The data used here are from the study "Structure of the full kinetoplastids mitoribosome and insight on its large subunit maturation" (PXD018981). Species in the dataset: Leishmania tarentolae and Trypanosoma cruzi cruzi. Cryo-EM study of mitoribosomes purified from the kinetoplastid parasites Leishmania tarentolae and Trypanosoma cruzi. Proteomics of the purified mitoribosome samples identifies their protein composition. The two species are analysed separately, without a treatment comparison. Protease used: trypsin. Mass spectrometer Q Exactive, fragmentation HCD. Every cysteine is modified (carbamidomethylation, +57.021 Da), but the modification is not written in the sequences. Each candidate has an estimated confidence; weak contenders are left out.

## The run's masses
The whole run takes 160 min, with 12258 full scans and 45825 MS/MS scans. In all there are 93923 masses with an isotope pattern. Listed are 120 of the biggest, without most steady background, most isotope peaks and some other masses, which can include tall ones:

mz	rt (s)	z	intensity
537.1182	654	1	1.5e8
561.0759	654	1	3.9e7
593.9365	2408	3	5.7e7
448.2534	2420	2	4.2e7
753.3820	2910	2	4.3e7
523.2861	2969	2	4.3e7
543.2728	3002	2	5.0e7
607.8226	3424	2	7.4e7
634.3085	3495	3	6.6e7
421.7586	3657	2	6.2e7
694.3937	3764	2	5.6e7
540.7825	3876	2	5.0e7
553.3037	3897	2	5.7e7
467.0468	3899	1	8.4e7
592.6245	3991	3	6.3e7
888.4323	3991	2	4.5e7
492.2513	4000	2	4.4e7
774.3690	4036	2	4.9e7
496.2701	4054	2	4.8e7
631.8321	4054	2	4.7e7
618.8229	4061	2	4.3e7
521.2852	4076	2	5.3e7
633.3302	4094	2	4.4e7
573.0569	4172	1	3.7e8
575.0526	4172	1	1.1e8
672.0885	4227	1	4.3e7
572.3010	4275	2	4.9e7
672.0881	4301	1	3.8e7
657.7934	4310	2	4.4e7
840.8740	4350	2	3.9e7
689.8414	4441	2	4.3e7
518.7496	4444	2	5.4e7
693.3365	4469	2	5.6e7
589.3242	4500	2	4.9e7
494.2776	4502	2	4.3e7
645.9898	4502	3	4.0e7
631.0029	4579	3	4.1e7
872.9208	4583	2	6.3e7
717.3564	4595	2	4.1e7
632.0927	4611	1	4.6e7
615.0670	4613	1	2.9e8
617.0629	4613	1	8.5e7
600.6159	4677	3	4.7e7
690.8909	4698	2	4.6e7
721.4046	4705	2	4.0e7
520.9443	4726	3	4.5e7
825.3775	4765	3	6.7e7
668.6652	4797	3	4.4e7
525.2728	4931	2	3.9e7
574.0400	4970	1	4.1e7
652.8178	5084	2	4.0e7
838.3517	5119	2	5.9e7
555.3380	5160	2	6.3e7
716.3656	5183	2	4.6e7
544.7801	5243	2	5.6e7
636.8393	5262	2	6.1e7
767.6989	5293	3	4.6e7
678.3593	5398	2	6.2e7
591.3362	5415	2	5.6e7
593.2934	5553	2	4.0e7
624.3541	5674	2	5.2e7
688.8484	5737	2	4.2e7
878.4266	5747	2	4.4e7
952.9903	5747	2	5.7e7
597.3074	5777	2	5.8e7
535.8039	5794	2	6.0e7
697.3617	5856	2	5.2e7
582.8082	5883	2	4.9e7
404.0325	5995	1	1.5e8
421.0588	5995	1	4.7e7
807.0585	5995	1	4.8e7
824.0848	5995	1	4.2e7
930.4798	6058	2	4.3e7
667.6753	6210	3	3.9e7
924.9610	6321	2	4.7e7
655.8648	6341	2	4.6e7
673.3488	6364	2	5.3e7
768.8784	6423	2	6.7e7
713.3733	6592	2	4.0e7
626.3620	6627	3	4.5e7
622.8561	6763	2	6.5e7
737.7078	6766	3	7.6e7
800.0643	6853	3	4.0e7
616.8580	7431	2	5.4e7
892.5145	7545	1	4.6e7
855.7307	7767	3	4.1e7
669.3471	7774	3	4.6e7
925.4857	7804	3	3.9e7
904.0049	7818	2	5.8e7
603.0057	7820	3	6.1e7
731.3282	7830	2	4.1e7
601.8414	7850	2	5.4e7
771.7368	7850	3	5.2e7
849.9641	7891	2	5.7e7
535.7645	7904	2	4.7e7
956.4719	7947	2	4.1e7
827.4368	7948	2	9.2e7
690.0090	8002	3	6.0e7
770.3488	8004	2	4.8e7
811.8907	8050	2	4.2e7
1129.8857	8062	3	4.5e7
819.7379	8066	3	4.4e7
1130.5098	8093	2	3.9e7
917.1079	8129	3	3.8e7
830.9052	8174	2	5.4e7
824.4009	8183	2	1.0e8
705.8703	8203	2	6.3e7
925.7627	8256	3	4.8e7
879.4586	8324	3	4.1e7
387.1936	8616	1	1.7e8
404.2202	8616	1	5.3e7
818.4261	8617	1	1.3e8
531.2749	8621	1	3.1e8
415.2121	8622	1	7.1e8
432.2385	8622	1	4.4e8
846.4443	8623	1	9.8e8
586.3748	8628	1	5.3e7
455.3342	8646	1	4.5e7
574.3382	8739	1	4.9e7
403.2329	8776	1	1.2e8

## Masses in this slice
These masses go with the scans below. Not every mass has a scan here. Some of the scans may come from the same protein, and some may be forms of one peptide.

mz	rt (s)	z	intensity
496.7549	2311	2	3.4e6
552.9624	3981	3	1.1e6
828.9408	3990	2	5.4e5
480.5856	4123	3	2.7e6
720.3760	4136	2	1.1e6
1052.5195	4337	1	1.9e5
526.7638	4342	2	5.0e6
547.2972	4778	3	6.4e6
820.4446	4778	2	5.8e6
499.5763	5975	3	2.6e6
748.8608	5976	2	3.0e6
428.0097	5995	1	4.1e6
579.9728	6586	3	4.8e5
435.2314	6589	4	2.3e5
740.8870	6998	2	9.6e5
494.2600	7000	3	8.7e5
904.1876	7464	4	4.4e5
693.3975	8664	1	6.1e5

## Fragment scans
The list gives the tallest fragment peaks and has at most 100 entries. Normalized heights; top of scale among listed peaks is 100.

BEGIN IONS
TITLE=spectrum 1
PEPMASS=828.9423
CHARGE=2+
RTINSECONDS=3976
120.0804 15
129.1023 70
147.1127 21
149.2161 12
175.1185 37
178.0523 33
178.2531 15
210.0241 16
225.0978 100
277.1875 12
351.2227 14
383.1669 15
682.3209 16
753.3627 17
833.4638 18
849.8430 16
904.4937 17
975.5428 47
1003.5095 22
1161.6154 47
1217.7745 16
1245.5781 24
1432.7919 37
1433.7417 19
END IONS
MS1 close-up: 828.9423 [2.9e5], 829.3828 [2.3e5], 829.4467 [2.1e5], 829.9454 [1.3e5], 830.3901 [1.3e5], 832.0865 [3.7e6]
Ion assignments:
147.1127  y1 +K
833.4638  y7
904.4937  y8 +A
975.5428  y9 +A
1161.6154  y10 +W
1432.7919  y13 +GTL
225.0978  b2 +SH
383.1669  b4 +GT
682.3209  b6 +LW
753.3627  b7 +A
129.1023  y1-H2O
Proposed peptides:
- SHGTLWAATQVTKEK: confident
Source protein: Uncharacterized protein (LtaPh_3215351, A0A640KQ23)

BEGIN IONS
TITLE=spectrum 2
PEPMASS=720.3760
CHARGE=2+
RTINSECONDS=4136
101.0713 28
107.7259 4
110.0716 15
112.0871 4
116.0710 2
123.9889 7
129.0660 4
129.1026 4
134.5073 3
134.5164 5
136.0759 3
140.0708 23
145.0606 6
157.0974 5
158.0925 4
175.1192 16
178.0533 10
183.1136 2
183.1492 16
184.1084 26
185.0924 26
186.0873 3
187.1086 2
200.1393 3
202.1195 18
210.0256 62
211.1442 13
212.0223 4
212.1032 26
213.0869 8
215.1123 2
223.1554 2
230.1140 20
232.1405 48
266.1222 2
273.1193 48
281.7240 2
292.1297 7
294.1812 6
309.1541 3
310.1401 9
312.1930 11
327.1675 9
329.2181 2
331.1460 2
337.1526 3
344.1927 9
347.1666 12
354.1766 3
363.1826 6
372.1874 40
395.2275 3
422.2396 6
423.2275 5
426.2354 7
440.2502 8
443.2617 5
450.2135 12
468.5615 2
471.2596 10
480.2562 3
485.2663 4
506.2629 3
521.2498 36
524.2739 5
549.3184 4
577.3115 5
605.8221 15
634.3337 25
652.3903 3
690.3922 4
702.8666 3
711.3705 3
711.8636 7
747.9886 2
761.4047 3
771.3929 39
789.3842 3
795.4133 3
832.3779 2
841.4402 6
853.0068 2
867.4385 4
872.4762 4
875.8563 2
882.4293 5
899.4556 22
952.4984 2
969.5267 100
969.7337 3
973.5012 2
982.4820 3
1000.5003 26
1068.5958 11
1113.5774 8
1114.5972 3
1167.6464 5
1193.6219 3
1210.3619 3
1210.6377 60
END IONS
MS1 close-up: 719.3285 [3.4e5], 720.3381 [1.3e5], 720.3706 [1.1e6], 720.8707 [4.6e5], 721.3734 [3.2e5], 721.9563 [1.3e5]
Ion assignments:
175.1192  y1 +R
232.1405  y2 +G
363.1826  y3 +M
450.2135  y4 +S
521.2498  y5 +A
634.3337  y6 +I
771.3929  y7 +H
899.4556  y8 +Q
1000.5003  y9 +T
1113.5774  y10 +L
1210.6377  y11 +P
605.8221  y11 2+
230.1140  b2 +QT
327.1675  b3 +P
440.2502  b4 +L
158.0925  y1-NH3
215.1123  y2-NH3
882.4293  y8-NH3
982.4820  y9-H2O
212.1032  b2-H2O
213.0869  b2-NH3
309.1541  b3-H2O
310.1401  b3-NH3
422.2396  b4-H2O
423.2275  b4-NH3
524.2739  b5-NH3
789.3842  b7-NH3
101.0713  a1
202.1195  a2
711.3705  parent-H2O 2+
711.8636  parent-NH3 2+
183.1492  int PL-CO
211.1442  int PL
294.1812  int TPL-H2O
312.1930  int TPL
480.2562  int LTQH
577.3115  int PLTQH
690.3922  int PLTQHI
110.0716  imm(H)
112.0871  imm(R-NH3)
Proposed peptides:
- QTPLTQHIASMGR: confident
Source protein: Uncharacterized protein (LtaPh_3215351, A0A640KQ23)

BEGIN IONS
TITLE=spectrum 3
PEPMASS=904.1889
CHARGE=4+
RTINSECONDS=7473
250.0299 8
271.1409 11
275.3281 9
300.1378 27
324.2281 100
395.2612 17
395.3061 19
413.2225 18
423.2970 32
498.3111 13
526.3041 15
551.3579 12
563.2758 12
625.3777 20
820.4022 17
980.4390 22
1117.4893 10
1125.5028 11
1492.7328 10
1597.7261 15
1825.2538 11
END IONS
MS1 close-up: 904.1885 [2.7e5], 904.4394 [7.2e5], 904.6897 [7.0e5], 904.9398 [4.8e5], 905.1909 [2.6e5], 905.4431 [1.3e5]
Ion assignments:
563.2758  y5
820.4022  y7 +AW
980.4390  y8 +C
1117.4893  y9 +H
1597.7261  y13
300.1378  b3 +AMP
413.2225  b4 +L
526.3041  b5 +L
625.3777  b6 +V
498.3111  a5
271.1409  int GAAA
324.2281  int PLL
423.2970  int PLLV
551.3579  int PLLVGA
Proposed peptides:
- AMPLLVGAAANENLNDTHLAHLTEHCAWTESAR: fairly confident
Source protein: Uncharacterized protein (LtaPh_3215351, A0A640KQ23)

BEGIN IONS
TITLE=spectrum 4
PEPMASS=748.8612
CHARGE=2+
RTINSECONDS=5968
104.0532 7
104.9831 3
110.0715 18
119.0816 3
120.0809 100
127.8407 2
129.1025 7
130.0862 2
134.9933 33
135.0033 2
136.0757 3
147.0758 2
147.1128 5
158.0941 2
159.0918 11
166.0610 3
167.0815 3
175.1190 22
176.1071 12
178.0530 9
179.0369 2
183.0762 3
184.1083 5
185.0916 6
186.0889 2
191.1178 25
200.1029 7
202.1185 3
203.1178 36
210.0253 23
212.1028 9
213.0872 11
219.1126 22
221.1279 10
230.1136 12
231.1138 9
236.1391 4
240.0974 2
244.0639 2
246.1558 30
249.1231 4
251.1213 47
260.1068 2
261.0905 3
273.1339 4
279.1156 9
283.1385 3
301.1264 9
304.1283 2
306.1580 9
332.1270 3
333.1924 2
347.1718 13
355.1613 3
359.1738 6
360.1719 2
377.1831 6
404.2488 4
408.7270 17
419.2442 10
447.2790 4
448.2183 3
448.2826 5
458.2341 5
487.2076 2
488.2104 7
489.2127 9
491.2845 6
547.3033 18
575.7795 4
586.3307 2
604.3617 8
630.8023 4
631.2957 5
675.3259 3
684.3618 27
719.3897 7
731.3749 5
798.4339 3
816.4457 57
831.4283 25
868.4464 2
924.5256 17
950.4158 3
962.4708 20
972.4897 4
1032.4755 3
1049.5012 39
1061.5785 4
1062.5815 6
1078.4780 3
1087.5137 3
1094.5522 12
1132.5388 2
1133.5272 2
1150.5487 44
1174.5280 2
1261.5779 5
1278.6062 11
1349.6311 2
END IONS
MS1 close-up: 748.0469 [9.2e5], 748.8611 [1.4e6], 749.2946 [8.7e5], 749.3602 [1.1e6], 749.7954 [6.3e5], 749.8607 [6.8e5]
Ion assignments:
175.1190  y1 +R
306.1580  y2 +M
419.2442  y3 +L
547.3033  y4 +Q
684.3618  y5 +H
831.4283  y6 +F
962.4708  y7 +M
1049.5012  y8 +S
1150.5487  y9 +T
575.7795  y9 2+
1278.6062  y10 +Q
675.3259  y11 2+ +A
219.1126  b2 +FA
347.1718  b3 +Q
448.2183  b4 +T
950.4158  b8
1078.4780  b9 +Q
158.0941  y1-NH3
1032.4755  y8-NH3
1132.5388  y9-H2O
1133.5272  y9-NH3
1261.5779  y10-NH3
630.8023  y10-H2O 2+
631.2957  y10-NH3 2+
1174.5280  b10-NH3
191.1178  a2
200.1029  int AQ
202.1185  int QT-CO
212.1028  int QT-H2O
230.1136  int QT
251.1213  int MF-CO
279.1156  int MF
104.0532  imm(M)
110.0715  imm(H)
120.0809  imm(F)
Proposed peptides:
- FAQTSMFHQLMR: confident
Source protein: Uncharacterized protein (LtaPh_3215351, A0A640KQ23)
Likely also present: FTQMMEAVEIHPLQKPDAR [z=3] - y2 246.1558, b2 249.1231, b3 377.1831, y4 458.2341, y5 586.3307, y8 924.5256, y9 1061.5785

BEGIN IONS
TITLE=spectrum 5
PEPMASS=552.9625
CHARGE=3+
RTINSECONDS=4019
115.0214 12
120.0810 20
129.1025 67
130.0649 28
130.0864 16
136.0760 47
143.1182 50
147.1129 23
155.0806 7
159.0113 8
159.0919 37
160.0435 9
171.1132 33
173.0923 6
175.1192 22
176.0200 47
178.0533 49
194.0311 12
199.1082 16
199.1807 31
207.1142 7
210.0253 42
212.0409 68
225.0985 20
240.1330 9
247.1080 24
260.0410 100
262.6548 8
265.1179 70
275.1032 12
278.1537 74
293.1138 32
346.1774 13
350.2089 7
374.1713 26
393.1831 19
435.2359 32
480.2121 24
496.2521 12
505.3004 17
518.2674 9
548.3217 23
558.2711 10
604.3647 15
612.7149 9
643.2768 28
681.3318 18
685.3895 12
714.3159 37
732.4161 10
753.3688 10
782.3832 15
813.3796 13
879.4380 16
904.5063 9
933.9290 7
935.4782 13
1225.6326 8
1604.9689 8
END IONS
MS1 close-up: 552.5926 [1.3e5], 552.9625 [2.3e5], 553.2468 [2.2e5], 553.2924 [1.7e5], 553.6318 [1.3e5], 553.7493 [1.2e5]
The same neutral mass as scan 1, at another charge. The peaks in common include scan 1's b2, b7, y1 and y8.
Ion assignments:
147.1129  y1 +K
505.3004  y4 +TKE
604.3647  y5 +V
732.4161  y6 +Q
904.5063  y8 +AT
225.0985  b2 +SH
496.2521  b5 +GTL
753.3688  b7 +WA
129.1025  y1-H2O
130.0864  y1-NH3
159.0919  imm(W)
Proposed peptides:
- SHGTLWAATQVTKEK: fairly confident
Source protein: Uncharacterized protein (LtaPh_3215351, A0A640KQ23)
Likely also present: AVSYHIPYR [z=2] - b2 171.1132, y1 175.1192, y3 435.2359, y4 548.3217, b5 558.2711, y7 935.4782

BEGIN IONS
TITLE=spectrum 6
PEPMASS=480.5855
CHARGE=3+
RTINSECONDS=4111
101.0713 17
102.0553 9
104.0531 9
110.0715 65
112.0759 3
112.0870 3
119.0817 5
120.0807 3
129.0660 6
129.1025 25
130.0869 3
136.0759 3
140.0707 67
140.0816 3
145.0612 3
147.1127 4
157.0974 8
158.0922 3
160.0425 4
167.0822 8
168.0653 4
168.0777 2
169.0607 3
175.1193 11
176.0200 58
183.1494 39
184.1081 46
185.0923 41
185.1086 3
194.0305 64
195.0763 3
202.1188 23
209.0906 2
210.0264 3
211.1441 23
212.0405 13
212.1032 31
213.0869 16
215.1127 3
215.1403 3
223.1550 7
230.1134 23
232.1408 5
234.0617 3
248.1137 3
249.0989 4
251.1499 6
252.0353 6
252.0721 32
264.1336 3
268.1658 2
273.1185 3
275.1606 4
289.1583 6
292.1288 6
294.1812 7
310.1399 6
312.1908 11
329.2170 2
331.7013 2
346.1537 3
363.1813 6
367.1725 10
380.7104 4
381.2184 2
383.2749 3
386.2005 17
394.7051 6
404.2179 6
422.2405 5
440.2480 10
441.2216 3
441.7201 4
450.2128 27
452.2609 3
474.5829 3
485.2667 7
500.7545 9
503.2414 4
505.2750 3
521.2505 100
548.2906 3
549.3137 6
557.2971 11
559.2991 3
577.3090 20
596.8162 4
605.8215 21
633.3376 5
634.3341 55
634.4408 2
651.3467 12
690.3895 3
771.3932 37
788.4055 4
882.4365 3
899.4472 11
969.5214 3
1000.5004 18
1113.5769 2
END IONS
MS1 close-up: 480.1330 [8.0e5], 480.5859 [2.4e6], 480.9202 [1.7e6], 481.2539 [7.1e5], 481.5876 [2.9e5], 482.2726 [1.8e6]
The same neutral mass as scan 2, in a different charge state and at about the same time. Shared peaks include that scan's y4, y5, y6, y7, y8, y9, y10 and y11 2+.
Ion assignments:
175.1193  y1 +R
232.1408  y2 +G
363.1813  y3 +M
450.2128  y4 +S
521.2505  y5 +A
634.3341  y6 +I
771.3932  y7 +H
386.2005  y7 2+
899.4472  y8 +Q
1000.5004  y9 +T
500.7545  y9 2+
1113.5769  y10 +L
557.2971  y10 2+
605.8215  y11 2+ +P
404.2179  y11 3+
230.1134  b2 +QT
440.2480  b4 +PL
158.0922  y1-NH3
215.1127  y2-NH3
346.1537  y3-NH3
503.2414  y5-H2O
441.2216  y8-H2O 2+
441.7201  y8-NH3 2+
548.2906  y10-H2O 2+
596.8162  y11-H2O 2+
212.1032  b2-H2O
213.0869  b2-NH3
310.1399  b3-NH3
422.2405  b4-H2O
651.3467  b6-H2O
788.4055  b7-H2O
394.7051  b7-H2O 2+
101.0713  a1
202.1188  a2
474.5829  parent-H2O 3+
183.1494  int PL-CO
211.1441  int PL
215.1403  int LT
223.1550  int HI-CO
251.1499  int HI
294.1812  int TPL-H2O
312.1908  int TPL
367.1725  int TQH
577.3090  int PLTQH
690.3895  int PLTQHI
104.0531  imm(M)
110.0715  imm(H)
112.0870  imm(R-NH3)
Proposed peptides:
- QTPLTQHIASMGR: confident
Source protein: Uncharacterized protein (LtaPh_3215351, A0A640KQ23)

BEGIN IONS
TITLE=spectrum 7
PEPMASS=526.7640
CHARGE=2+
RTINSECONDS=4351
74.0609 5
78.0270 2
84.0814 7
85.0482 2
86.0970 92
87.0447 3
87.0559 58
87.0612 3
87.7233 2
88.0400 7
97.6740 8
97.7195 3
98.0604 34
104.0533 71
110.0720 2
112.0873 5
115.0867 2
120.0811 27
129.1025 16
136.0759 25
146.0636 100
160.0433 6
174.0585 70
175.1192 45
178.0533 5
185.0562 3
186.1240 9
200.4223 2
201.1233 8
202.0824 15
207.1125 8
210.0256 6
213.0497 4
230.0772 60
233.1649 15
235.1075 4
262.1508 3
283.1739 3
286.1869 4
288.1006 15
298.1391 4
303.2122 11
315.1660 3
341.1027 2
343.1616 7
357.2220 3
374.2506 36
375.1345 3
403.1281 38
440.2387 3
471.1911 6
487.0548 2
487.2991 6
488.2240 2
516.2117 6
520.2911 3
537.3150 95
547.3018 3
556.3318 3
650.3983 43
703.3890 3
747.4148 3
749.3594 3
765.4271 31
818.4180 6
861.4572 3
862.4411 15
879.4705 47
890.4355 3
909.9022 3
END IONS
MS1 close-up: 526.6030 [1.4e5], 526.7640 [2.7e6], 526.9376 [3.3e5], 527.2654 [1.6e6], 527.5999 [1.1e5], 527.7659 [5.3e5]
Ion assignments:
175.1192  y1 +R
303.2122  y2 +K
374.2506  y3 +A
537.3150  y4 +Y
650.3983  y5 +I
765.4271  y6 +D
879.4705  y7 +N
440.2387  y7 2+
174.0585  b1 +[Acetyl]-M
288.1006  b2 +N
403.1281  b3 +D
516.2117  b4 +I
286.1869  y2-NH3
357.2220  y3-NH3
520.2911  y4-NH3
747.4148  y6-H2O
861.4572  y7-H2O
862.4411  y7-NH3
146.0636  a1
375.1345  a3
202.0824  int ND-CO
207.1125  int YA-CO
230.0772  int ND
235.1075  int YA
343.1616  int NDI
84.0814  imm(K-NH3)
86.0970  imm(L/I)
87.0559  imm(N)
88.0400  imm(D)
104.0533  imm(M)
112.0873  imm(R-NH3)
136.0759  imm(Y)
Proposed peptides:
- [Acetyl]-MNDIYAKR: confident
Source protein: Uncharacterized protein (LtaPh_3215351, A0A640KQ23)

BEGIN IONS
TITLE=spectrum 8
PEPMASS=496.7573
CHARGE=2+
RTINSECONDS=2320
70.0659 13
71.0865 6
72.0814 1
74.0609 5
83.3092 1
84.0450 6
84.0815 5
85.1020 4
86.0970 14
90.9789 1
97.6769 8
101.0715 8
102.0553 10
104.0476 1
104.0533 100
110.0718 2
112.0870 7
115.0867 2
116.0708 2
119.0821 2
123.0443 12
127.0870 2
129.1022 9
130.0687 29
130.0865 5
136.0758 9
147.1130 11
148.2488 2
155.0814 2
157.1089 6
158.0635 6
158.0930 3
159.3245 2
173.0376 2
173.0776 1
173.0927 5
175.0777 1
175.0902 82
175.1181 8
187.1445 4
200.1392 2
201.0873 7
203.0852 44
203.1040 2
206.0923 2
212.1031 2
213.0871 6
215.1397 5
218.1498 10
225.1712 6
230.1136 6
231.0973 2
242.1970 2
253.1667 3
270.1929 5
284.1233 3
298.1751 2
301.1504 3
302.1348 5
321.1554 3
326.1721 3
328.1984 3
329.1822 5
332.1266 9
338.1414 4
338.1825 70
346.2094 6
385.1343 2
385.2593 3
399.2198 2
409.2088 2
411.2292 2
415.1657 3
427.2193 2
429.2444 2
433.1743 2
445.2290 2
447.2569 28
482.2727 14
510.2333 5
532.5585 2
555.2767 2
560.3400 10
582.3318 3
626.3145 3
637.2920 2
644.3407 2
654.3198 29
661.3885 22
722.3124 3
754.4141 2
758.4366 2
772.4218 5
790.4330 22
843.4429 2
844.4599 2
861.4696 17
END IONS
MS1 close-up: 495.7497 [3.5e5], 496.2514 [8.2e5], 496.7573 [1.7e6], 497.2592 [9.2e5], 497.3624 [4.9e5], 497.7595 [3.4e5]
Ion assignments:
147.1130  y1 +K
218.1498  y2 +A
346.2094  y3 +Q
447.2569  y4 +T
560.3400  y5 +I
661.3885  y6 +T
790.4330  y7 +E
861.4696  y8 +A
203.0852  b2 +MA
332.1266  b3 +E
433.1743  b4 +T
129.1022  y1-H2O
130.0865  y1-NH3
200.1392  y2-H2O
328.1984  y3-H2O
329.1822  y3-NH3
429.2444  y4-H2O
772.4218  y7-H2O
415.1657  b4-H2O
175.0902  a2
173.0927  int AE-CO
187.1445  int TI-CO
201.0873  int AE
203.1040  int ET-CO
212.1031  int TQ-H2O
213.0871  int ET-H2O
215.1397  int TI
230.1136  int TQ
231.0973  int ET
284.1233  int AET-H2O
301.1504  int TQA
302.1348  int AET
445.2290  int ETIT
74.0609  imm(T)
84.0450  imm(E-H2O)
84.0815  imm(K-NH3)
86.0970  imm(L/I)
101.0715  imm(Q)
102.0553  imm(E)
104.0533  imm(M)
Proposed peptides:
- MAETITQAK: confident
Source protein: Uncharacterized protein (LtaPh_3215351, A0A640KQ23)

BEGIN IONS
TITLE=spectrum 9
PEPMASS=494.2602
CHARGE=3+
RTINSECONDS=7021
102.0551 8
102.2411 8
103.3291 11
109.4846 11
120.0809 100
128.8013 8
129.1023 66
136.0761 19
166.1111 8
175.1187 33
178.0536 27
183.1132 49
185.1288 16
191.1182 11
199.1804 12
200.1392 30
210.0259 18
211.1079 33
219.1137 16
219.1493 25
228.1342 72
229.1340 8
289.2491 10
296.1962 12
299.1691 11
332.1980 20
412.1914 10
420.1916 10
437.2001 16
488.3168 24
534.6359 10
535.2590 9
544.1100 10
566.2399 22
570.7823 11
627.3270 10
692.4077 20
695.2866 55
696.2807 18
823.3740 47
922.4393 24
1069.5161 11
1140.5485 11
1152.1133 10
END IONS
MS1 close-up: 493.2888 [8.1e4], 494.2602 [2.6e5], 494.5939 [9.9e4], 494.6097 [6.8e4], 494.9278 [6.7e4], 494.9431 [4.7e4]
Ion assignments:
175.1187  y1 +R
437.2001  y3 +MM
566.2399  y4 +E
695.2866  y5 +E
823.3740  y6 +K
412.1914  y6 2+
922.4393  y7 +V
1069.5161  y8 +F
535.2590  y8 2+
1140.5485  y9 +A
570.7823  y9 2+
627.3270  y10 2+ +L
228.1342  b2 +LN
211.1079  b2-NH3
200.1392  a2
185.1288  int LA
191.1182  int AF-CO
219.1137  int AF
299.1691  int NLA
332.1980  int LAF
102.0551  imm(E)
120.0809  imm(F)
Proposed peptides:
- LNLAFVKEEMMR: confident
Source protein: Uncharacterized protein (LtaPh_3215351, A0A640KQ23)

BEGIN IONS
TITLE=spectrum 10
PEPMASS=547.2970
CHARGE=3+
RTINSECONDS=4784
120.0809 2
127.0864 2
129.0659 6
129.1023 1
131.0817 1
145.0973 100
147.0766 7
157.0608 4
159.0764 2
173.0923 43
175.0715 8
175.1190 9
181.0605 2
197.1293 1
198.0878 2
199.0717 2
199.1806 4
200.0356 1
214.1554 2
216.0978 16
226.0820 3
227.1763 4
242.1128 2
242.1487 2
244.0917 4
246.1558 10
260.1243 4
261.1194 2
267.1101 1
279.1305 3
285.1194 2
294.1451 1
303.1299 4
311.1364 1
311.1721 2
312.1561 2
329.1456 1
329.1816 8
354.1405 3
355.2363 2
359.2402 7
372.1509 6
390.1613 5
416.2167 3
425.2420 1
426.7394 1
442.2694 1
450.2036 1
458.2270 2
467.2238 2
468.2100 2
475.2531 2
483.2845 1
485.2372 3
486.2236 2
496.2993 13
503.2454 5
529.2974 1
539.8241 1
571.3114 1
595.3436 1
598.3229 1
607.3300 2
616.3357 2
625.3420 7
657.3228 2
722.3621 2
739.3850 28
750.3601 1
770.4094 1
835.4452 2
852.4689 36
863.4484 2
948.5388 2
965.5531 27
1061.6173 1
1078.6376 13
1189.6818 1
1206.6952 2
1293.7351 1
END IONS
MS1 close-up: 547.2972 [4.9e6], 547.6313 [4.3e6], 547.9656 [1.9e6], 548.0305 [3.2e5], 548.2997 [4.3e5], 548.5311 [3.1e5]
Ion assignments:
175.1190  y1 +R
246.1558  y2 +A
359.2402  y3 +L
496.2993  y4 +H
625.3420  y5 +E
739.3850  y6 +N
852.4689  y7 +L
426.7394  y7 2+
965.5531  y8 +L
483.2845  y8 2+
1078.6376  y9 +L
539.8241  y9 2+
1206.6952  y10 +Q
1293.7351  y11 +S
173.0923  b2 +TA
260.1243  b3 +S
607.3300  y5-H2O
722.3621  y6-NH3
835.4452  y7-NH3
1061.6173  y9-NH3
595.3436  y10-NH3 2+
242.1128  b3-H2O
329.1456  b4-H2O
657.3228  b7-H2O
770.4094  b8-H2O
145.0973  a2
131.0817  int AS-CO
147.0766  int SS-CO
157.0608  int SS-H2O
159.0764  int AS
175.0715  int SS
198.0878  int SQ-H2O
199.1806  int LL-CO
214.1554  int QL-CO
216.0978  int SQ
226.0820  int NE-H2O
227.1763  int LL
242.1487  int QL
244.0917  int NE
267.1101  int EH
285.1194  int SSQ-H2O
303.1299  int SSQ
311.1721  int SQL-H2O
329.1816  int SQL
355.2363  int QLL
390.1613  int SSSQ
416.2167  int SSQL
442.2694  int SQLL
Proposed peptides:
- TASSSQLLLNEHLAR: confident
Source protein: Uncharacterized protein (LtaPh_3215351, A0A640KQ23)

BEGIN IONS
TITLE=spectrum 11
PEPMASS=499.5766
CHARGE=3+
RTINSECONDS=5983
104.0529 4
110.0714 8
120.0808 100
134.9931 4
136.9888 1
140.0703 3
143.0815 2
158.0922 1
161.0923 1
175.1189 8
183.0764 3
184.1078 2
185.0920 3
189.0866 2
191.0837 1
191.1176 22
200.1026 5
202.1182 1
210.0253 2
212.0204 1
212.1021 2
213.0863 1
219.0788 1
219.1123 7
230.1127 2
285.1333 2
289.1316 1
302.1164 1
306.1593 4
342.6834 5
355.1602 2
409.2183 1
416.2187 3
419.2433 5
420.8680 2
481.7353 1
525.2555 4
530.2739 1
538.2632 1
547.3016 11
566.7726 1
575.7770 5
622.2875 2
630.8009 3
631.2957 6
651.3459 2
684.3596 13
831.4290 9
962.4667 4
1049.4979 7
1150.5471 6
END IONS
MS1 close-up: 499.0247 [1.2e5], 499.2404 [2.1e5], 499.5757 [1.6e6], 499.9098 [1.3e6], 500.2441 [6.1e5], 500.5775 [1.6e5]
Same neutral mass as scan 4, at another charge and at about the same time. Shared peaks include that scan's y3, y4, y5, y6, y7, y8, y9 and y9 2+.
Ion assignments:
175.1189  y1 +R
306.1593  y2 +M
419.2433  y3 +L
547.3016  y4 +Q
684.3596  y5 +H
342.6834  y5 2+
831.4290  y6 +F
416.2187  y6 2+
962.4667  y7 +M
481.7353  y7 2+
1049.4979  y8 +S
525.2555  y8 2+
1150.5471  y9 +T
575.7770  y9 2+
219.1123  b2 +FA
158.0922  y1-NH3
289.1316  y2-NH3
530.2739  y4-NH3
566.7726  y9-H2O 2+
630.8009  y10-H2O 2+
631.2957  y10-NH3 2+
191.1176  a2
161.0923  int TS-CO
189.0866  int TS
191.0837  int SM-CO
200.1026  int AQ
202.1182  int QT-CO
212.1021  int QT-H2O
219.0788  int SM
230.1127  int QT
285.1333  int FH
104.0529  imm(M)
110.0714  imm(H)
120.0808  imm(F)
Proposed peptides:
- FAQTSMFHQLMR: confident
Source protein: Uncharacterized protein (LtaPh_3215351, A0A640KQ23)

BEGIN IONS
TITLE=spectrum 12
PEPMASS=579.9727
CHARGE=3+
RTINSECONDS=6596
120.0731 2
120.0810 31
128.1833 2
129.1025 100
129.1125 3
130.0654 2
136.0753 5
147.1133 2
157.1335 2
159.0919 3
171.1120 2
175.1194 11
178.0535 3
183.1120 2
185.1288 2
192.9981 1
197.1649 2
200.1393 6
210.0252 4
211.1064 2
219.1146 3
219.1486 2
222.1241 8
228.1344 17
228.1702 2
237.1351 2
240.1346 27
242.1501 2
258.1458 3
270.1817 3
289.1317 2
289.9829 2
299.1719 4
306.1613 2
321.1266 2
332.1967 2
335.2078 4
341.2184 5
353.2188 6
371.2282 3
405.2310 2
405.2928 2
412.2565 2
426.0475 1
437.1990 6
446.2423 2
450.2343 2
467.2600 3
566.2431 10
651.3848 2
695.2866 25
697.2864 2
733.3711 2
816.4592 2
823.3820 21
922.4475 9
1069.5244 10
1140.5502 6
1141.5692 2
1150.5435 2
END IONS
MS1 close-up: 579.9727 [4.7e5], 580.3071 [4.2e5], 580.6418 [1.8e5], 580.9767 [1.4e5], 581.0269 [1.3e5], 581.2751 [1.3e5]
Relative to scan 9, this peptide measures about 257.14 Da heavier. Shared peaks include that scan's y1, y3, y4, y5, y6, y7, y8 and y9.
Ion assignments:
175.1194  y1 +R
306.1613  y2 +M
437.1990  y3 +M
566.2431  y4 +E
695.2866  y5 +E
823.3820  y6 +K
922.4475  y7 +V
1069.5244  y8 +F
1140.5502  y9 +A
258.1458  b2 +EK
371.2282  b3 +L
816.4592  b7
289.1317  y2-NH3
240.1346  b2-H2O
353.2188  b3-H2O
467.2600  b4-H2O
651.3848  b6-H2O
157.1335  int LA-CO
185.1288  int LA
200.1393  int LN-CO
219.1146  int AF
228.1344  int LN
228.1702  int VK
299.1719  int NLA
332.1967  int LAF
341.2184  int LNL
412.2565  int LNLA
446.2423  int NLAF
120.0810  imm(F)
129.1125  imm(R)
Proposed peptides:
- EKLNLAFVKEEMMR: confident
Source protein: Uncharacterized protein (LtaPh_3215351, A0A640KQ23)

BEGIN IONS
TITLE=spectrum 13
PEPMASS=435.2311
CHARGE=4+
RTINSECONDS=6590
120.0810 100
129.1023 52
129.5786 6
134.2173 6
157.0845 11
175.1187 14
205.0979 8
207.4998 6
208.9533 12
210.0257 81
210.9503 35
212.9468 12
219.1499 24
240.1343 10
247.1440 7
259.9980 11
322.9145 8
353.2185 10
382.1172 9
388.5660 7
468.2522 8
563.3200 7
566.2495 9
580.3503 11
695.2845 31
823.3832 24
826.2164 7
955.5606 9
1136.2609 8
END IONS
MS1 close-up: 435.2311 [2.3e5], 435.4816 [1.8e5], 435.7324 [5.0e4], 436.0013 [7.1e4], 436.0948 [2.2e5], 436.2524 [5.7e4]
Same neutral mass as scan 12, in a different charge state and at about the same time. Shared peaks include that scan's y1, y4, y5 and y6.
Ion assignments:
175.1187  y1 +R
566.2495  y4 +EMM
695.2845  y5 +E
823.3832  y6 +K
129.5786  b2 2+ +EK
240.1343  b2-H2O
353.2185  b3-H2O
468.2522  b4-NH3
580.3503  b5-H2O
219.1499  int FV-CO
247.1440  int FV
120.0810  imm(F)
Proposed peptides:
- EKLNLAFVKEEMMR: fairly confident
Source protein: Uncharacterized protein (LtaPh_3215351, A0A640KQ23)

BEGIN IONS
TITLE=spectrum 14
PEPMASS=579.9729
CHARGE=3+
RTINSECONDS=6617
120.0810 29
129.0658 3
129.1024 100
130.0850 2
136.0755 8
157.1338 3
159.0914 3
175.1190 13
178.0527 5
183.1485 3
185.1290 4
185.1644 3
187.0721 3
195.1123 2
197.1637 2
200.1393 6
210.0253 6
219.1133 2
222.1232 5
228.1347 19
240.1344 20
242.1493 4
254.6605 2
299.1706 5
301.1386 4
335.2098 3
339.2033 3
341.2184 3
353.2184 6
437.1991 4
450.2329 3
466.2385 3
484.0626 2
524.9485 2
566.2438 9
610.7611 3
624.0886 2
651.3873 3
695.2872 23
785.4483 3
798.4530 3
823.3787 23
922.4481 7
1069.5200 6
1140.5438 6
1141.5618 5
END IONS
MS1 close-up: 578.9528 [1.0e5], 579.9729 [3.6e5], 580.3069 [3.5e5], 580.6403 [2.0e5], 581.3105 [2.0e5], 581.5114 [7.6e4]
The same precursor as scan 12 and at about the same time. The peaks in common include that scan's y1, y3, y4, y5, y6, y7, y8 and y9.
Ion assignments:
175.1190  y1 +R
437.1991  y3 +MM
566.2438  y4 +E
695.2872  y5 +E
823.3787  y6 +K
922.4481  y7 +V
1069.5200  y8 +F
1140.5438  y9 +A
240.1344  b2-H2O
353.2184  b3-H2O
651.3873  b6-H2O
798.4530  b7-H2O
157.1338  int LA-CO
185.1290  int LA
200.1393  int LN-CO
219.1133  int AF
228.1347  int LN
299.1706  int NLA
341.2184  int LNL
120.0810  imm(F)
Proposed peptides:
- EKLNLAFVKEEMMR: confident
Source protein: Uncharacterized protein (LtaPh_3215351, A0A640KQ23)

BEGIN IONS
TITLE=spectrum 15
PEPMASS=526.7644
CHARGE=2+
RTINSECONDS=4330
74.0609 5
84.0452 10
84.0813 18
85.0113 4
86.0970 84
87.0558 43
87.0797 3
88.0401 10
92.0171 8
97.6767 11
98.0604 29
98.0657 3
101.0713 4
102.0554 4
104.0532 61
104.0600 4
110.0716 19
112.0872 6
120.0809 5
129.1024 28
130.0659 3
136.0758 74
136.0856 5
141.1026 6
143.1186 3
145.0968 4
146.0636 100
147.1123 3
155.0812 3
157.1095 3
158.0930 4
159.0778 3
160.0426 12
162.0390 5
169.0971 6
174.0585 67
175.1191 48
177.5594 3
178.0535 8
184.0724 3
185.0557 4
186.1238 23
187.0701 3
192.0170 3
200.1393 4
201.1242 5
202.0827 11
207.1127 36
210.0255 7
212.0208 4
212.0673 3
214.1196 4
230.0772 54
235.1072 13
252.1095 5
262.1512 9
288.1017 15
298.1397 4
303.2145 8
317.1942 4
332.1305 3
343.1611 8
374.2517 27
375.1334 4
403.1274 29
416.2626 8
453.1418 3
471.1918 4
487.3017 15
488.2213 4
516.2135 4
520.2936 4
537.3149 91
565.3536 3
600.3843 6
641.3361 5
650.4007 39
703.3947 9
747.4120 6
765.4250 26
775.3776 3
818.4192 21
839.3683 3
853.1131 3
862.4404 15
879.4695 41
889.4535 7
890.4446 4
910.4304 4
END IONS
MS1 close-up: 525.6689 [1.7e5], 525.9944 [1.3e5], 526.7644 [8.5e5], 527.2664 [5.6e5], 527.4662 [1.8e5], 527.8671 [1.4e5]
Same precursor as scan 7 and at about the same time. Shared peaks include that scan's b4, y1, y2, y3, y4, y5, y6 and y7.
Ion assignments:
175.1191  y1 +R
303.2145  y2 +K
374.2517  y3 +A
537.3149  y4 +Y
650.4007  y5 +I
765.4250  y6 +D
879.4695  y7 +N
174.0585  b1 +[Acetyl]-M
288.1017  b2 +N
403.1274  b3 +D
516.2135  b4 +I
157.1095  y1-H2O
158.0930  y1-NH3
520.2936  y4-NH3
747.4120  y6-H2O
862.4404  y7-NH3
146.0636  a1
375.1334  a3
488.2213  a4
200.1393  int AK
202.0827  int ND-CO
207.1127  int YA-CO
230.0772  int ND
235.1072  int YA
343.1611  int NDI
84.0813  imm(K-NH3)
86.0970  imm(L/I)
87.0558  imm(N)
88.0401  imm(D)
104.0532  imm(M)
112.0872  imm(R-NH3)
136.0758  imm(Y)
Proposed peptides:
- [Acetyl]-MNDIYAKR: confident
Source protein: Uncharacterized protein (LtaPh_3215351, A0A640KQ23)

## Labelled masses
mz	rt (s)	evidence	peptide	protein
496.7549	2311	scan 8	MAETITQAK	Uncharacterized protein (A0A640KQ23)
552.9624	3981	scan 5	SHGTLWAATQVTKEK	Uncharacterized protein (A0A640KQ23)
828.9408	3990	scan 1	SHGTLWAATQVTKEK	Uncharacterized protein (A0A640KQ23)
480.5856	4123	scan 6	QTPLTQHIASMGR	Uncharacterized protein (A0A640KQ23)
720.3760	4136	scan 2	QTPLTQHIASMGR	Uncharacterized protein (A0A640KQ23)
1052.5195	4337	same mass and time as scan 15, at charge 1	[Acetyl]-MNDIYAKR	Uncharacterized protein (A0A640KQ23)
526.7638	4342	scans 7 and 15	[Acetyl]-MNDIYAKR	Uncharacterized protein (A0A640KQ23)
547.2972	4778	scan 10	TASSSQLLLNEHLAR	Uncharacterized protein (A0A640KQ23)
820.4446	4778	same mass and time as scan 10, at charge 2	TASSSQLLLNEHLAR	Uncharacterized protein (A0A640KQ23)
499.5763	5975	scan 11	FAQTSMFHQLMR	Uncharacterized protein (A0A640KQ23)
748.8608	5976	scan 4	FAQTSMFHQLMR	Uncharacterized protein (A0A640KQ23)
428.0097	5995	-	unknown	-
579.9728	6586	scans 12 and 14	EKLNLAFVKEEMMR	Uncharacterized protein (A0A640KQ23)
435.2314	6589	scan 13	EKLNLAFVKEEMMR	Uncharacterized protein (A0A640KQ23)
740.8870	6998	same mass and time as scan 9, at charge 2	LNLAFVKEEMMR	Uncharacterized protein (A0A640KQ23)
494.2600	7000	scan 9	LNLAFVKEEMMR	Uncharacterized protein (A0A640KQ23)
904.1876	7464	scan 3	AMPLLVGAAANENLNDTHLAHLTEHCAWTESAR	Uncharacterized protein (A0A640KQ23)
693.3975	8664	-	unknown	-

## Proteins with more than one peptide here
- Scans 1, 2, 3, 4, 5, 6, 7, 8, 9, 10, 11, 12, 13, 14 and 15: 9 peptides of Uncharacterized protein (LtaPh_3215351, A0A640KQ23). These scans cover residues 1-47, 53-85 and 92-128 of its 147 residues.